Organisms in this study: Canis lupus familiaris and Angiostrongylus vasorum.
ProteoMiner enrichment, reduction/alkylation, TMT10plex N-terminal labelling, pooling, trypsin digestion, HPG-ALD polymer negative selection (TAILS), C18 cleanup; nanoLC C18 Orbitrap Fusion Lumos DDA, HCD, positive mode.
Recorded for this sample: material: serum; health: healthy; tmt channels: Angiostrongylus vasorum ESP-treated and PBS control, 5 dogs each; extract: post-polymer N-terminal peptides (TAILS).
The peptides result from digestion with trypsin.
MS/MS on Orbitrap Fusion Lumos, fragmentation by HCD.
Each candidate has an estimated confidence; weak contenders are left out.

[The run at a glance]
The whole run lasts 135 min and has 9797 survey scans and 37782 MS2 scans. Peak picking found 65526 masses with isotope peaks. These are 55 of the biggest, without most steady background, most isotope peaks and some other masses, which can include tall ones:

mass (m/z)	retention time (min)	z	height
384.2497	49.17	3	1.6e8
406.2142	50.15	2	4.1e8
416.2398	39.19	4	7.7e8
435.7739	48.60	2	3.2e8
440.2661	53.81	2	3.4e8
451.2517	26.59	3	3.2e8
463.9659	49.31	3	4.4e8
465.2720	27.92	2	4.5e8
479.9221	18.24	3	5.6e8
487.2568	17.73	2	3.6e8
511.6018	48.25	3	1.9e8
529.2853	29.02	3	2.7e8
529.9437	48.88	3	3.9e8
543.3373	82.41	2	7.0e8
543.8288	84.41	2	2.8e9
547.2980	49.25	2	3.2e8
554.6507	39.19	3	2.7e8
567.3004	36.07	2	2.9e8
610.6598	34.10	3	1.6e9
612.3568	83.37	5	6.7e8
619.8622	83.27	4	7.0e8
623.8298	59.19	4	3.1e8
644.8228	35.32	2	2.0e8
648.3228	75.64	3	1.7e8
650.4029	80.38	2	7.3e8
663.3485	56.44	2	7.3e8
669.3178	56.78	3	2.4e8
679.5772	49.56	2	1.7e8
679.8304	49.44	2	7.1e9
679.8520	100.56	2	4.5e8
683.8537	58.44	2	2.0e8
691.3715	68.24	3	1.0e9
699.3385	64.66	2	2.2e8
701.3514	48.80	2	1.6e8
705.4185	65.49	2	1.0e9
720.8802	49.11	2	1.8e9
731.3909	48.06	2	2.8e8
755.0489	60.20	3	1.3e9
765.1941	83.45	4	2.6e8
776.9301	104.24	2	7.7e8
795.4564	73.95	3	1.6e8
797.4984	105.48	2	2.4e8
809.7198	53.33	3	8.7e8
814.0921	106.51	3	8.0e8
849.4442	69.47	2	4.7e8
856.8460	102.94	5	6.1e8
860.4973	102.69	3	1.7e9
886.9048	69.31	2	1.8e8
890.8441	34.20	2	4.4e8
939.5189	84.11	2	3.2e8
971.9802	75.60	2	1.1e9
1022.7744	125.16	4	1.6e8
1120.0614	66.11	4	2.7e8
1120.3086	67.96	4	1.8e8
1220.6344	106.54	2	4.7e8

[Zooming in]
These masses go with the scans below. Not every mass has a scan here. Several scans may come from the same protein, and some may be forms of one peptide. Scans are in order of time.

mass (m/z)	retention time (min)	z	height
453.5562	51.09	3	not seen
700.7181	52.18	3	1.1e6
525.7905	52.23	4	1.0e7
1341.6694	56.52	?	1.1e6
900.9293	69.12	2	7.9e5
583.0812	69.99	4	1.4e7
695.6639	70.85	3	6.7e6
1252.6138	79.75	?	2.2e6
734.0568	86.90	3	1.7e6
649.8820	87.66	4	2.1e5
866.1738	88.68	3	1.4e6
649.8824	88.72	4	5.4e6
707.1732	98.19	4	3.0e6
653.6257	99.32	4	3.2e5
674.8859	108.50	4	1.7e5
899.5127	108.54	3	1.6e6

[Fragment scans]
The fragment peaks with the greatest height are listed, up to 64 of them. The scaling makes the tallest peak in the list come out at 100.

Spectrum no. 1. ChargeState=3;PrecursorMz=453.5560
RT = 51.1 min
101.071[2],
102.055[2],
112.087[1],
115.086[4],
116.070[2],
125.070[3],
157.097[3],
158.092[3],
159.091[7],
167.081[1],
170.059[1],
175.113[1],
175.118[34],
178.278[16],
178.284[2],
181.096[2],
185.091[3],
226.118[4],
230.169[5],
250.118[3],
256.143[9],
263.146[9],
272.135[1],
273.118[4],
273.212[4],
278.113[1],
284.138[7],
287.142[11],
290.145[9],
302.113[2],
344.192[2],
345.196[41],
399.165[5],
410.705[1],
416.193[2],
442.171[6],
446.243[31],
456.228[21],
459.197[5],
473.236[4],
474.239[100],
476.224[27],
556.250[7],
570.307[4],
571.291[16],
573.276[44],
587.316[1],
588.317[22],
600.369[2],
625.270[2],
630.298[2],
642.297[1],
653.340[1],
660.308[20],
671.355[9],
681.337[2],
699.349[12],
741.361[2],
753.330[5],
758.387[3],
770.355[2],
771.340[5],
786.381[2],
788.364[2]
Sequence: [TMT6plex]-DEPQSPWDR (99%)
Protein: Apolipoprotein A-I (APOA1, P02648, Canis lupus)
Fragment ions: {"101.07": "Imm-Q", "102.06": "Imm-E", "112.09": "Imm-R-NH3", "157.10": "SP-CO internal", "158.09": "y1-NH3", "159.09": "Imm-W", "167.08": "SP-H2O internal", "175.12": "y1", "185.09": "SP internal", "226.12": "PQ internal", "230.17": "tag ion", "256.14": "PW-CO internal", "272.14": "y2-H2O", "273.12": "y2-NH3", "284.14": "PW internal", "287.14": "y4(2+)", "290.15": "y2", "302.11": "WD internal", "345.20": "b1", "399.17": "PWD internal", "446.24": "a2", "456.23": "b2-H2O", "459.20": "y3-NH3", "474.24": "b2", "476.22": "y3", "556.25": "y4-NH3", "571.29": "b3", "573.28": "y4", "642.30": "y5-H2O", "660.31": "y5", "671.36": "a4", "681.34": "b4-H2O", "699.35": "b4", "758.39": "a5", "770.36": "y6-H2O", "771.34": "y6-NH3", "786.38": "b5", "788.36": "y6"}

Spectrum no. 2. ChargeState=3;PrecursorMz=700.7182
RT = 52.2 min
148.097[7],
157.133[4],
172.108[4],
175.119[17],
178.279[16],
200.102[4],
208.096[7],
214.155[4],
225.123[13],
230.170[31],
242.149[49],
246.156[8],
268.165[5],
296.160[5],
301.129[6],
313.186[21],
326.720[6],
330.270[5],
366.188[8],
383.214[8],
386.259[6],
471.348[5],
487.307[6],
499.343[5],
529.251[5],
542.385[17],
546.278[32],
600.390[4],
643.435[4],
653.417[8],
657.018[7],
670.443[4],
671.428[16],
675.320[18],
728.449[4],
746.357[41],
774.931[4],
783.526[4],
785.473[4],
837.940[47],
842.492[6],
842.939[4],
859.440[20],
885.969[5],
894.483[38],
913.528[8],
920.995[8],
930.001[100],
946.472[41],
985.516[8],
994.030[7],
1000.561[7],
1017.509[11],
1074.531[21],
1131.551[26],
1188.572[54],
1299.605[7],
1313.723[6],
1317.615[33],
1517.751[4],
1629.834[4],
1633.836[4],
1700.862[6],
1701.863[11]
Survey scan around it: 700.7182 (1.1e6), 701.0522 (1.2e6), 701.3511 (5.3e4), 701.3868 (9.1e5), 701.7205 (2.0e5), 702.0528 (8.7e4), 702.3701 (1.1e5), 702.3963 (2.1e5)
Sequence: LQALK[TMT6plex]EGGGASLAEYHAR (99%)
Protein: a variant or close relative of Apolipoprotein A-I (APOA1, P02648, Canis lupus)
Fragment ions: {"172.11": "QA-CO internal", "175.12": "y1", "200.10": "QA internal", "214.16": "a2", "225.12": "b2-NH3", "230.17": "tag ion", "242.15": "b2", "246.16": "y2", "296.16": "b3-NH3", "301.13": "YH internal", "313.19": "b3", "366.19": "y3-NH3", "383.21": "y3", "471.35": "LK[TMT6plex] internal", "487.31": "K[TMT6plex]E internal", "529.25": "y4-NH3", "542.39": "ALK[TMT6plex] internal", "546.28": "y4", "600.39": "LK[TMT6plex]E internal", "670.44": "QALK[TMT6plex] internal", "671.43": "ALK[TMT6plex]E internal", "675.32": "y5", "746.36": "y6", "783.53": "b5", "837.94": "y14(2+)", "859.44": "y7", "885.97": "y15-NH3(2+)", "894.48": "y15(2+)", "921.00": "y16-H2O(2+)", "930.00": "y16(2+)", "946.47": "y8", "985.52": "y17-NH3(2+)", "994.03": "y17(2+)", "1017.51": "y9", "1074.53": "y10", "1131.55": "y11", "1188.57": "y12", "1299.61": "y13-H2O", "1317.62": "y13"}

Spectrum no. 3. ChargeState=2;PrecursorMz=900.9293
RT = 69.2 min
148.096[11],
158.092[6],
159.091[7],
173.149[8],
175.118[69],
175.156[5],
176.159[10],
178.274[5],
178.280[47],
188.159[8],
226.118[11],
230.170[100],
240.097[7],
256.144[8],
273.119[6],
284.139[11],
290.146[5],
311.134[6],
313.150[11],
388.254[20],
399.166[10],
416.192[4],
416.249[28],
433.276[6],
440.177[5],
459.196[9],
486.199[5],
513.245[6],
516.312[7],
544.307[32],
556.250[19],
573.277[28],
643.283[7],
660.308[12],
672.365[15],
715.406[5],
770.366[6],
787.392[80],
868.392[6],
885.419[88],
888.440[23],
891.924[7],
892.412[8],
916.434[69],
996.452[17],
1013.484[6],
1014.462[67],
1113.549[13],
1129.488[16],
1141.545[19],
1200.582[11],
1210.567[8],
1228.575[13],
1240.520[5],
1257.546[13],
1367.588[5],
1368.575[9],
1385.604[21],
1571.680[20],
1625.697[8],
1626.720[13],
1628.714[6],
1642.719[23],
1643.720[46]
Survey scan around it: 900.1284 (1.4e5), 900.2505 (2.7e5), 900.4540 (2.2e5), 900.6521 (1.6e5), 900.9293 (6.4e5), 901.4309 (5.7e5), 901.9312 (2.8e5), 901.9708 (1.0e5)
Compared with scan 1, this peptide measures about 442.20 Da heavier. The peaks in common include scan 1's y1, y2, y4 and y5. Moved by the same mass: that scan's b1 to 787.39 (b4 here), b2 to 916.43 (b5 here), b3 to 1013.48 (b6 here), b4 to 1141.55 (b7 here), b5 to 1228.58 (b8 here).
Sequence: [TMT6plex]-WQQDEPQSPWDR (99%)
Protein: Apolipoprotein A-I (APOA1, P02648, Canis lupus)
Fragment ions: {"158.09": "y1-NH3", "159.09": "Imm-W", "175.12": "y1", "226.12": "PQ internal", "230.17": "tag ion", "256.14": "PW-CO internal", "273.12": "y2-NH3", "284.14": "PW internal", "290.15": "y2", "313.15": "PQS internal", "388.25": "a1", "399.17": "PWD internal", "416.25": "b1", "459.20": "y3-NH3", "486.20": "SPWD internal", "516.31": "a2", "544.31": "b2", "556.25": "y4-NH3", "573.28": "y4", "643.28": "y5-NH3", "660.31": "y5", "672.37": "b3", "770.37": "b4-NH3", "787.39": "b4", "868.39": "y7-NH3", "885.42": "y7", "888.44": "a5", "891.92": "prec-H2O(2+)", "892.41": "prec-NH3(2+)", "916.43": "b5", "996.45": "b6-NH3", "1013.48": "b6", "1014.46": "y8", "1113.55": "a7", "1129.49": "y9", "1141.55": "b7", "1200.58": "a8", "1210.57": "b8-H2O", "1228.58": "b8", "1240.52": "y10-NH3", "1257.55": "y10", "1367.59": "y11-H2O", "1368.58": "y11-NH3", "1385.60": "y11"}

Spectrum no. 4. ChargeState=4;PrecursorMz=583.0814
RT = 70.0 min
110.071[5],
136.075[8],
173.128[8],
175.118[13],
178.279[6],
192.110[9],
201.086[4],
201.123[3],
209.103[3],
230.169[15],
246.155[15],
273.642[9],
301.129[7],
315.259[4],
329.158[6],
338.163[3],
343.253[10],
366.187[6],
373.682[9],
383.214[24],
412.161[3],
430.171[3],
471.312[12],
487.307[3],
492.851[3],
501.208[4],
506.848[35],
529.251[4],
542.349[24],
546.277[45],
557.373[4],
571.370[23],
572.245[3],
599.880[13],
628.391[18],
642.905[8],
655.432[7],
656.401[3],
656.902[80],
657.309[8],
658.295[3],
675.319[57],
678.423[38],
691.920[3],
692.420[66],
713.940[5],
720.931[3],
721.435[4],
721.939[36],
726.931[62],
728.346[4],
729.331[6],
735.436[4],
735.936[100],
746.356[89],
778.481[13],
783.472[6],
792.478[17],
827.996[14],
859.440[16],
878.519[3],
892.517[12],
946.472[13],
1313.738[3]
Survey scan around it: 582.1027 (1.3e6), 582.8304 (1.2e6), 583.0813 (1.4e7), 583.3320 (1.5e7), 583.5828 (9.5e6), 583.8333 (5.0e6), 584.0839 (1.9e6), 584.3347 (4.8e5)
Against scan 2, the neutral mass is about 229.16 Da heavier. Recurring here: scan 2's y1, y2, y3, y4, y5, y6, y7 and y8. Moved by the same mass: that scan's b2 to 471.31, b3 to 542.35.
Sequence: [TMT6plex]-LQALK[TMT6plex]EGGGASLAEYHAR (99%)
Protein: a variant or close relative of Apolipoprotein A-I (APOA1, P02648, Canis lupus)
Fragment ions: {"110.07": "Imm-H", "136.08": "Imm-Y", "173.13": "SL-CO internal", "175.12": "y1", "192.11": "y3(2+)", "201.09": "AE internal", "201.12": "SL internal", "209.10": "HA internal", "230.17": "tag ion", "246.16": "y2", "273.64": "y4(2+)", "301.13": "YH internal", "315.26": "a1", "329.16": "y5-H2O(2+)", "338.16": "y5(2+)", "343.25": "b1", "366.19": "y3-NH3", "373.68": "y6(2+)", "383.21": "y3", "412.16": "EYH-H2O internal", "430.17": "EYH internal", "471.31": "b2", "487.31": "K[TMT6plex]E internal", "501.21": "AEYH internal", "506.85": "b5(2+)", "529.25": "y4-NH3", "542.35": "b3", "546.28": "y4", "571.37": "b6(2+)", "599.88": "b7(2+)", "628.39": "b8(2+)", "655.43": "b4", "656.90": "b9(2+)", "657.31": "y5-H2O", "658.30": "y5-NH3", "675.32": "y5", "692.42": "b10(2+)", "726.93": "b11-H2O(2+)", "728.35": "y6-H2O", "729.33": "y6-NH3", "735.94": "b11(2+)", "746.36": "y6", "783.47": "b12-H2O(2+)", "792.48": "b12(2+)", "828.00": "b13(2+)", "859.44": "y7", "892.52": "b14(2+)", "946.47": "y8"}

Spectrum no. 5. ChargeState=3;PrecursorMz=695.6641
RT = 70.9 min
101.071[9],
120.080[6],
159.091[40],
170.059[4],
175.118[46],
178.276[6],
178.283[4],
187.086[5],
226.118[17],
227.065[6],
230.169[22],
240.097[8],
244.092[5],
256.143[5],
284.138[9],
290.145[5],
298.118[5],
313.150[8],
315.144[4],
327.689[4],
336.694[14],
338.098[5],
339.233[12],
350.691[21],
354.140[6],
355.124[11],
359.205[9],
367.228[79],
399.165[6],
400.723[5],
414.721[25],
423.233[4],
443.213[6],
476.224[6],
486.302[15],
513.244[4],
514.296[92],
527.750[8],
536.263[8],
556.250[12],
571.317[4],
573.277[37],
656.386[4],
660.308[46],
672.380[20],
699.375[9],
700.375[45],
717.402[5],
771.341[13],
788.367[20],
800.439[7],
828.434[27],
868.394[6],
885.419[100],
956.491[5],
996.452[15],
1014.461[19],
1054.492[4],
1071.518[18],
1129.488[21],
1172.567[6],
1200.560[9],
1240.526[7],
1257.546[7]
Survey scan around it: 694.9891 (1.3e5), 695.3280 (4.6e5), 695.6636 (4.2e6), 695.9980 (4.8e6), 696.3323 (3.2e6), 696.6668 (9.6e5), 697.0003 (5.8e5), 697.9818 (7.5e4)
Compared with scan 3, the neutral mass is about 284.13 Da heavier. The peaks in common include that scan's y1, y2, y4, y5, y7, y8, y9 and y10. Shifted by that mass: scan 3's b1 to 700.38 (b3 here), b2 to 828.43 (b4 here), b3 to 956.49 (b5 here), b4 to 1071.52 (b6 here), b5 to 1200.56 (b7 here).
Sequence: [TMT6plex]-HFWQQDEPQSPWDR (99%)
Protein: Apolipoprotein A-I (APOA1, P02648, Canis lupus)
Fragment ions: {"101.07": "Imm-Q", "120.08": "Imm-F", "159.09": "Imm-W", "175.12": "y1", "226.12": "PQ internal", "230.17": "tag ion", "244.09": "QD internal", "256.14": "PW-CO internal", "284.14": "PW internal", "290.15": "y2", "313.15": "PQS internal", "315.14": "WQ internal", "339.23": "a1", "350.69": "b3(2+)", "367.23": "b1", "399.17": "PWD internal", "414.72": "b4(2+)", "443.21": "y7(2+)", "476.22": "y3", "486.30": "a2", "514.30": "b2", "527.75": "b6-NH3(2+)", "536.26": "b6(2+)", "556.25": "y4-NH3", "573.28": "y4", "660.31": "y5", "672.38": "a3", "700.38": "b3", "771.34": "y6-NH3", "788.37": "y6", "800.44": "a4", "828.43": "b4", "868.39": "y7-NH3", "885.42": "y7", "956.49": "b5", "996.45": "y8-H2O", "1014.46": "y8", "1054.49": "b6-NH3", "1071.52": "b6", "1129.49": "y9", "1172.57": "a7", "1200.56": "b7", "1240.53": "y10-NH3", "1257.55": "y10"}

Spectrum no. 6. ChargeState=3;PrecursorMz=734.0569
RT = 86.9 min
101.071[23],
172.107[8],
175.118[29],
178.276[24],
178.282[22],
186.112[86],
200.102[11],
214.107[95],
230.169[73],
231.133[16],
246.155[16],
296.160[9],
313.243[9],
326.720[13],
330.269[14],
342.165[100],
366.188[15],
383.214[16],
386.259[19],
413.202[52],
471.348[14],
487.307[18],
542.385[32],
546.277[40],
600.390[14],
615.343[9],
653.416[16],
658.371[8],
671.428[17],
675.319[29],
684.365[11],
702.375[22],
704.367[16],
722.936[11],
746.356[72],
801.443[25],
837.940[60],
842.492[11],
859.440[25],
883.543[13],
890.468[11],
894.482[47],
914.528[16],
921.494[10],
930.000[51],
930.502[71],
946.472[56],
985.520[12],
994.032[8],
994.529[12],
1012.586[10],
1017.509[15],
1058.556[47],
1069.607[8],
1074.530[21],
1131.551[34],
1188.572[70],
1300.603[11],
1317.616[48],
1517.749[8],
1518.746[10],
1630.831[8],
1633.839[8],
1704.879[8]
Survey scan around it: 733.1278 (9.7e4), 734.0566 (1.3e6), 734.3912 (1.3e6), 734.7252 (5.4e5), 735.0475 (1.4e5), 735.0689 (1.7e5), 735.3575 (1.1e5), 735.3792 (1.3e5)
Against scan 2, the neutral mass is about 100.02 Da heavier. Shared peaks include scan 2's y6, y7, y8, y9, y10, y11, y12 and y13. Shifted by that mass: scan 2's b5 to 883.54.
Sequence: [TMT6plex]-LQALK[Succinyl]EGGGASLAEYHAR (85%)
Protein: a variant or close relative of Apolipoprotein A-I (APOA1, P02648, Canis lupus)
Fragment ions: {"101.07": "Imm-Q", "175.12": "y1", "230.17": "tag ion", "246.16": "y2", "366.19": "y3-NH3", "383.21": "y3", "546.28": "y4", "675.32": "y5", "746.36": "y6", "859.44": "y7", "883.54": "b5", "946.47": "y8", "1012.59": "b6", "1017.51": "y9", "1069.61": "b7", "1074.53": "y10", "1131.55": "y11", "1188.57": "y12", "1317.62": "y13"}

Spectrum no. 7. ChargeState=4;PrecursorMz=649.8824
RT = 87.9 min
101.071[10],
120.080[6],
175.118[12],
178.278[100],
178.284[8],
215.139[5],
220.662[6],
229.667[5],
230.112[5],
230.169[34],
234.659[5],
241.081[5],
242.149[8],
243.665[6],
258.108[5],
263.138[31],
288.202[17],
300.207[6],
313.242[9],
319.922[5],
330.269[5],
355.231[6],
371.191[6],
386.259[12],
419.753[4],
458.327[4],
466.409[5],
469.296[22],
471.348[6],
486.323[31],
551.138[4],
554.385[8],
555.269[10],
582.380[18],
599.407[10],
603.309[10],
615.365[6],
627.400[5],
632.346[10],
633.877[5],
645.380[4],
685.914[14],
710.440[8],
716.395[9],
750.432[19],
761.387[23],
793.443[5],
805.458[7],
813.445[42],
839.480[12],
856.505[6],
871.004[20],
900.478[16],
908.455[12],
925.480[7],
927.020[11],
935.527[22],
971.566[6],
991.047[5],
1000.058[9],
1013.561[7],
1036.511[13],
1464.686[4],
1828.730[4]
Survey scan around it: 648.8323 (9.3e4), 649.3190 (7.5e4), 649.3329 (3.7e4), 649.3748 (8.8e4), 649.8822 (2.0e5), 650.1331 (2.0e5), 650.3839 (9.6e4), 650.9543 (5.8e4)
Sequence: QK[TMT6plex]LQELQEK[TMT6plex]LSPLGEELR (99%)
Protein: a variant or close relative of Apolipoprotein A-I (APOA1, P02648, Canis lupus)
Fragment ions: {"101.07": "a1", "175.12": "y1", "230.11": "QE-CO internal", "230.17": "tag ion", "234.66": "b2-H2O(2+)", "242.15": "LQ internal", "243.67": "b2(2+)", "258.11": "QE internal", "288.20": "y2", "300.21": "b3(2+)", "355.23": "b4-H2O(2+)", "371.19": "LQE internal", "419.75": "b5-H2O(2+)", "458.33": "a2", "469.30": "b2-NH3", "471.35": "K[TMT6plex]L internal", "486.32": "b2", "582.38": "b3-NH3", "599.41": "b3", "603.31": "y5", "615.37": "QEK[TMT6plex] internal", "645.38": "prec-H2O(4+)", "685.91": "y10(2+)", "710.44": "b4-NH3", "716.40": "y6", "750.43": "y11(2+)", "805.46": "y12-H2O(2+)", "813.45": "y7", "839.48": "b5-NH3", "856.51": "b5", "871.00": "y13(2+)", "900.48": "y8", "927.02": "y14-NH3(2+)", "935.53": "y14(2+)", "991.05": "y15-NH3(2+)", "1013.56": "y9"}

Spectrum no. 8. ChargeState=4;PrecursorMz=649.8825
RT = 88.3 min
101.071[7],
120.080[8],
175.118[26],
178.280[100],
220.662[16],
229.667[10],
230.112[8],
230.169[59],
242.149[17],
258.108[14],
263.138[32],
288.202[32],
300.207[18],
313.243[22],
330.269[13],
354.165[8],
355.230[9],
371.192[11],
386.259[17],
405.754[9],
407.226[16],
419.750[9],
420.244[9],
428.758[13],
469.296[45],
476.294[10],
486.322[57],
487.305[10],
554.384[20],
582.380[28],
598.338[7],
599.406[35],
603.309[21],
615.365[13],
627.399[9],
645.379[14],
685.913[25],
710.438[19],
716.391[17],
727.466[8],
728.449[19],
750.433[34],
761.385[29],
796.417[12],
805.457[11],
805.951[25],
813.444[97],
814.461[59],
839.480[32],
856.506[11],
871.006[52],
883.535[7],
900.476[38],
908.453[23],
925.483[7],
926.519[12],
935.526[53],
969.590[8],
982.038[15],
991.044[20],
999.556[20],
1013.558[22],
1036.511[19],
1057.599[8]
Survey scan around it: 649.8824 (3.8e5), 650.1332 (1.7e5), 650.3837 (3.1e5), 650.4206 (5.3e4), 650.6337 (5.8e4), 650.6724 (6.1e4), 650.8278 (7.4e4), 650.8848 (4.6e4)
Same precursor as scan 7 and at about the same time. Shared peaks include scan 7's y6, y7, y8, y9, y10(2+), y11(2+), y13(2+) and y14(2+).
Sequence: QK[TMT6plex]LQELQEK[TMT6plex]LSPLGEELR (99%)
Protein: a variant or close relative of Apolipoprotein A-I (APOA1, P02648, Canis lupus)
Fragment ions: {"101.07": "a1", "175.12": "y1", "230.11": "QE-CO internal", "230.17": "tag ion", "242.15": "LQ internal", "258.11": "QE internal", "288.20": "y2", "300.21": "b3(2+)", "355.23": "b4-H2O(2+)", "371.19": "LQE internal", "407.23": "y7(2+)", "419.75": "b5-H2O(2+)", "420.24": "b5-NH3(2+)", "428.76": "b5(2+)", "469.30": "b2-NH3", "476.29": "b6-H2O(2+)", "486.32": "b2", "487.31": "EK[TMT6plex] internal", "582.38": "b3-NH3", "599.41": "b3", "603.31": "y5", "615.37": "QEK[TMT6plex] internal", "645.38": "prec-H2O(4+)", "685.91": "y10(2+)", "710.44": "b4-NH3", "716.39": "y6", "727.47": "b4", "728.45": "K[TMT6plex]LQE internal", "750.43": "y11(2+)", "796.42": "y7-NH3", "805.46": "y12-H2O(2+)", "805.95": "y12-NH3(2+)", "813.44": "y7", "814.46": "y12(2+)", "839.48": "b5-NH3", "856.51": "b5", "871.01": "y13(2+)", "883.54": "b11-H2O(2+)", "900.48": "y8", "926.52": "y14-H2O(2+)", "935.53": "y14(2+)", "969.59": "b6", "991.04": "y15-NH3(2+)", "999.56": "y15(2+)", "1013.56": "y9"}

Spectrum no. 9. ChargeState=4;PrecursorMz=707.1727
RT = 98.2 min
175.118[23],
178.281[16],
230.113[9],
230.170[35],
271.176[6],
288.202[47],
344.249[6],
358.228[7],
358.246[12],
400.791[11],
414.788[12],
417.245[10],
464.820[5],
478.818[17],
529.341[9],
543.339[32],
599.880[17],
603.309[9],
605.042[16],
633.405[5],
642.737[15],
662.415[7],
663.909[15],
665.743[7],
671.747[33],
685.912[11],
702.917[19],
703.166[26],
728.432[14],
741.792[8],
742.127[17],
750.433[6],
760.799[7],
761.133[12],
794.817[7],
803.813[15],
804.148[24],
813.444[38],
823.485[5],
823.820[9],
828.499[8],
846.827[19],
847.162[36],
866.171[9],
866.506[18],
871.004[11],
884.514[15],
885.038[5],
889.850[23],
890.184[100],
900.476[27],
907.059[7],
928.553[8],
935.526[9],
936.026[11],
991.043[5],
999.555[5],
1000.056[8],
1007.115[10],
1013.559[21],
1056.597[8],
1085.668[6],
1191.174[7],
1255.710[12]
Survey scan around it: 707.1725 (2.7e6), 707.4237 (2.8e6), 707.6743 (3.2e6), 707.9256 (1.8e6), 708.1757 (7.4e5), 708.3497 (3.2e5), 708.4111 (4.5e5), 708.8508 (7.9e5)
Compared with scan 8, this peptide measures about 229.16 Da heavier. Recurring here: that scan's y7, y8, y9, y10(2+), y11(2+), y13(2+), y14(2+) and y15(2+). Shifted by that mass, divided by the ion's charge: that scan's b3(2+) to 414.79, b5 to 1085.67, b5(2+) to 543.34.
Sequence: [TMT6plex]-QK[TMT6plex]LQELQEK[TMT6plex]LSPLGEELR (99%)
Protein: a variant or close relative of Apolipoprotein A-I (APOA1, P02648, Canis lupus)
Fragment ions: {"175.12": "y1", "230.17": "tag ion", "271.18": "y2-NH3", "288.20": "y2", "358.23": "b1", "358.25": "b2(2+)", "414.79": "b3(2+)", "417.25": "y3", "478.82": "b4(2+)", "543.34": "b5(2+)", "599.88": "b6(2+)", "603.31": "y5", "605.04": "b9(3+)", "642.74": "b10(3+)", "663.91": "b7(2+)", "671.75": "b11(3+)", "685.91": "y10(2+)", "702.92": "prec-NH3(4+)", "703.17": "prec-NH3(4+) isotope", "728.43": "b8(2+)", "741.79": "b13(3+)", "742.13": "b13(3+) isotope", "750.43": "y11(2+)", "760.80": "b14(3+)", "761.13": "b14(3+) isotope", "803.81": "b15(3+)", "804.15": "b15(3+) isotope", "813.44": "y7", "823.49": "y17(3+)", "823.82": "y17(3+) isotope", "846.83": "b16(3+)", "847.16": "b16(3+) isotope", "871.00": "y13(2+)", "884.51": "b17(3+)", "900.48": "y8", "907.06": "b9(2+)", "935.53": "y14(2+)", "936.03": "y14(2+) isotope", "991.04": "y15-NH3(2+)", "999.56": "y15(2+)", "1000.06": "y15(2+) isotope", "1007.12": "b11(2+)", "1013.56": "y9", "1085.67": "b5"}

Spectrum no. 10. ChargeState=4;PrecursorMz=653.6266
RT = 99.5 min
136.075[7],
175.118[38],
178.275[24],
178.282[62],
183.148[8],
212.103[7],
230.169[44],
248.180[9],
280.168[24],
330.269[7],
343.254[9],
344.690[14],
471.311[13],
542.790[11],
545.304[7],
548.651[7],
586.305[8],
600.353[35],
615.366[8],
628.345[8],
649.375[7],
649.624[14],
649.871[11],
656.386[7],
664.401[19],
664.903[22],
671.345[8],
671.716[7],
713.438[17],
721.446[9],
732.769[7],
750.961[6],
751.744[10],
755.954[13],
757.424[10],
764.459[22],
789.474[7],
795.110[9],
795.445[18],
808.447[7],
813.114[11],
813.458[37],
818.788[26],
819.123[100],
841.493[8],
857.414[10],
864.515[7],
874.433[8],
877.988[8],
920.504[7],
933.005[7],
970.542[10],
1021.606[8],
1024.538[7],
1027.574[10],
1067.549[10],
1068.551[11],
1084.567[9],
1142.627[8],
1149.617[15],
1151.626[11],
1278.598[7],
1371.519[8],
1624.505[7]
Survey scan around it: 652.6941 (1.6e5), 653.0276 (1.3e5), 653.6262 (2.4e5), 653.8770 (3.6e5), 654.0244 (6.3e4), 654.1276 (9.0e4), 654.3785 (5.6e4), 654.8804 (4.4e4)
Sequence: [TMT6plex]-LQELQEK[TMT6plex]LSPLGEELRDR (99%)
Protein: a variant or close relative of Apolipoprotein A-I (APOA1, P02648, Canis lupus)
Fragment ions: {"175.12": "y1", "230.17": "tag ion", "280.17": "y4(2+)", "343.25": "b1", "344.69": "y5(2+)", "471.31": "b2", "542.79": "y9(2+)", "586.31": "y10(2+)", "600.35": "b3", "615.37": "QEK[TMT6plex] internal", "664.40": "b7(2+)", "664.90": "b7(2+) isotope", "671.35": "y5-NH3", "713.44": "b4", "764.46": "b9(2+)", "841.49": "b5", "857.41": "y7-NH3", "874.43": "y7", "970.54": "b6", "1067.55": "y9-NH3", "1068.55": "y9-NH3 isotope", "1084.57": "y9"}

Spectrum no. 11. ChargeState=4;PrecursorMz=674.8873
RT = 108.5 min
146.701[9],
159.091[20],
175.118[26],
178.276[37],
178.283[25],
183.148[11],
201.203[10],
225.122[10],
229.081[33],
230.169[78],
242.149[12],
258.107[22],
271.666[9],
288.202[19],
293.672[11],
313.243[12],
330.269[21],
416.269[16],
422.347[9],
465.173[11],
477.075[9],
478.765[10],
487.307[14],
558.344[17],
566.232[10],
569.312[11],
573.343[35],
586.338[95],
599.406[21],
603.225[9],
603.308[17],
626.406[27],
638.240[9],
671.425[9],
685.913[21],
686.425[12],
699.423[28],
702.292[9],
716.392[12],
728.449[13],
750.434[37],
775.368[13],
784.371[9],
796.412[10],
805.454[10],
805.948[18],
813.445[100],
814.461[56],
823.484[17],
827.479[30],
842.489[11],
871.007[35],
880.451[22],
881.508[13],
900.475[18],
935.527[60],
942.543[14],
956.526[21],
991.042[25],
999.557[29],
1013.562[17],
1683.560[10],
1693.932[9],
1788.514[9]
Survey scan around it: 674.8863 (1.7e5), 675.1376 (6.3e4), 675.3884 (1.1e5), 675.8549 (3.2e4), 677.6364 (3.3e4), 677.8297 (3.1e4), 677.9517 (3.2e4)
Relative to scan 8, the neutral mass is about 100.02 Da heavier. Shared peaks include that scan's y8, y9, y10(2+), y11(2+), y12(2+), y13(2+), y14(2+) and y15(2+). Moved by the same mass, divided by the ion's charge: that scan's b2 to 586.34, b3 to 699.42, b4 to 827.48, b5 to 956.53, b5(2+) to 478.77.
Sequence: [TMT6plex]-QK[Succinyl]LQELQEK[TMT6plex]LSPLGEELR (90%)
Protein: a variant or close relative of Apolipoprotein A-I (APOA1, P02648, Canis lupus)
Fragment ions: {"175.12": "y1", "230.17": "tag ion", "242.15": "LQ internal", "258.11": "QE internal", "288.20": "y2", "293.67": "b2(2+)", "478.77": "b5(2+)", "487.31": "EK[TMT6plex] internal", "558.34": "a2", "569.31": "b2-NH3", "586.34": "b2", "603.31": "y5", "671.43": "a3", "685.91": "y10(2+)", "699.42": "b3", "716.39": "y6", "728.45": "LQEK[TMT6plex] internal", "750.43": "y11(2+)", "796.41": "y7-NH3", "805.45": "y12-H2O(2+)", "805.95": "y12-NH3(2+)", "813.45": "y7", "814.46": "y12(2+)", "827.48": "b4", "842.49": "b9(2+)", "871.01": "y13(2+)", "900.48": "y8", "935.53": "y14(2+)", "942.54": "b11(2+)", "956.53": "b5", "991.04": "y15-NH3(2+)", "999.56": "y15(2+)", "1013.56": "y9"}

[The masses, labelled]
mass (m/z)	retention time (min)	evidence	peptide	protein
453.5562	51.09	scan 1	[TMT6plex]-DEPQSPWDR	APOA1
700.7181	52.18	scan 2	LQALK[TMT6plex]EGGGASLAEYHAR	a variant or close relative of APOA1
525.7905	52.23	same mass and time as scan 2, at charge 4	LQALK[TMT6plex]EGGGASLAEYHAR	a variant or close relative of APOA1
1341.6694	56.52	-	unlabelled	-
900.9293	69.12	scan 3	[TMT6plex]-WQQDEPQSPWDR	APOA1
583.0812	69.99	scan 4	[TMT6plex]-LQALK[TMT6plex]EGGGASLAEYHAR	a variant or close relative of APOA1
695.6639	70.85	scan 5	[TMT6plex]-HFWQQDEPQSPWDR	APOA1
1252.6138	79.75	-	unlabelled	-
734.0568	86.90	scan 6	[TMT6plex]-LQALK[Succinyl]EGGGASLAEYHAR	a variant or close relative of APOA1
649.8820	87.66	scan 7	QK[TMT6plex]LQELQEK[TMT6plex]LSPLGEELR	a variant or close relative of APOA1
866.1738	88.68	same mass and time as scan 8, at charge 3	QK[TMT6plex]LQELQEK[TMT6plex]LSPLGEELR	a variant or close relative of APOA1
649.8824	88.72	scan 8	QK[TMT6plex]LQELQEK[TMT6plex]LSPLGEELR	a variant or close relative of APOA1
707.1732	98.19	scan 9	[TMT6plex]-QK[TMT6plex]LQELQEK[TMT6plex]LSPLGEELR	a variant or close relative of APOA1
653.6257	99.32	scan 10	[TMT6plex]-LQELQEK[TMT6plex]LSPLGEELRDR	a variant or close relative of APOA1
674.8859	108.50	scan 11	[TMT6plex]-QK[Succinyl]LQELQEK[TMT6plex]LSPLGEELR	a variant or close relative of APOA1
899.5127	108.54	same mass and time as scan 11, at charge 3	[TMT6plex]-QK[Succinyl]LQELQEK[TMT6plex]LSPLGEELR	a variant or close relative of APOA1

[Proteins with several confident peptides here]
- Scans 1, 2, 3, 4, 5, 6, 7, 8, 9, 10 and 11: 6 peptides of Apolipoprotein A-I (APOA1, P02648, Canis lupus) or of its close relatives.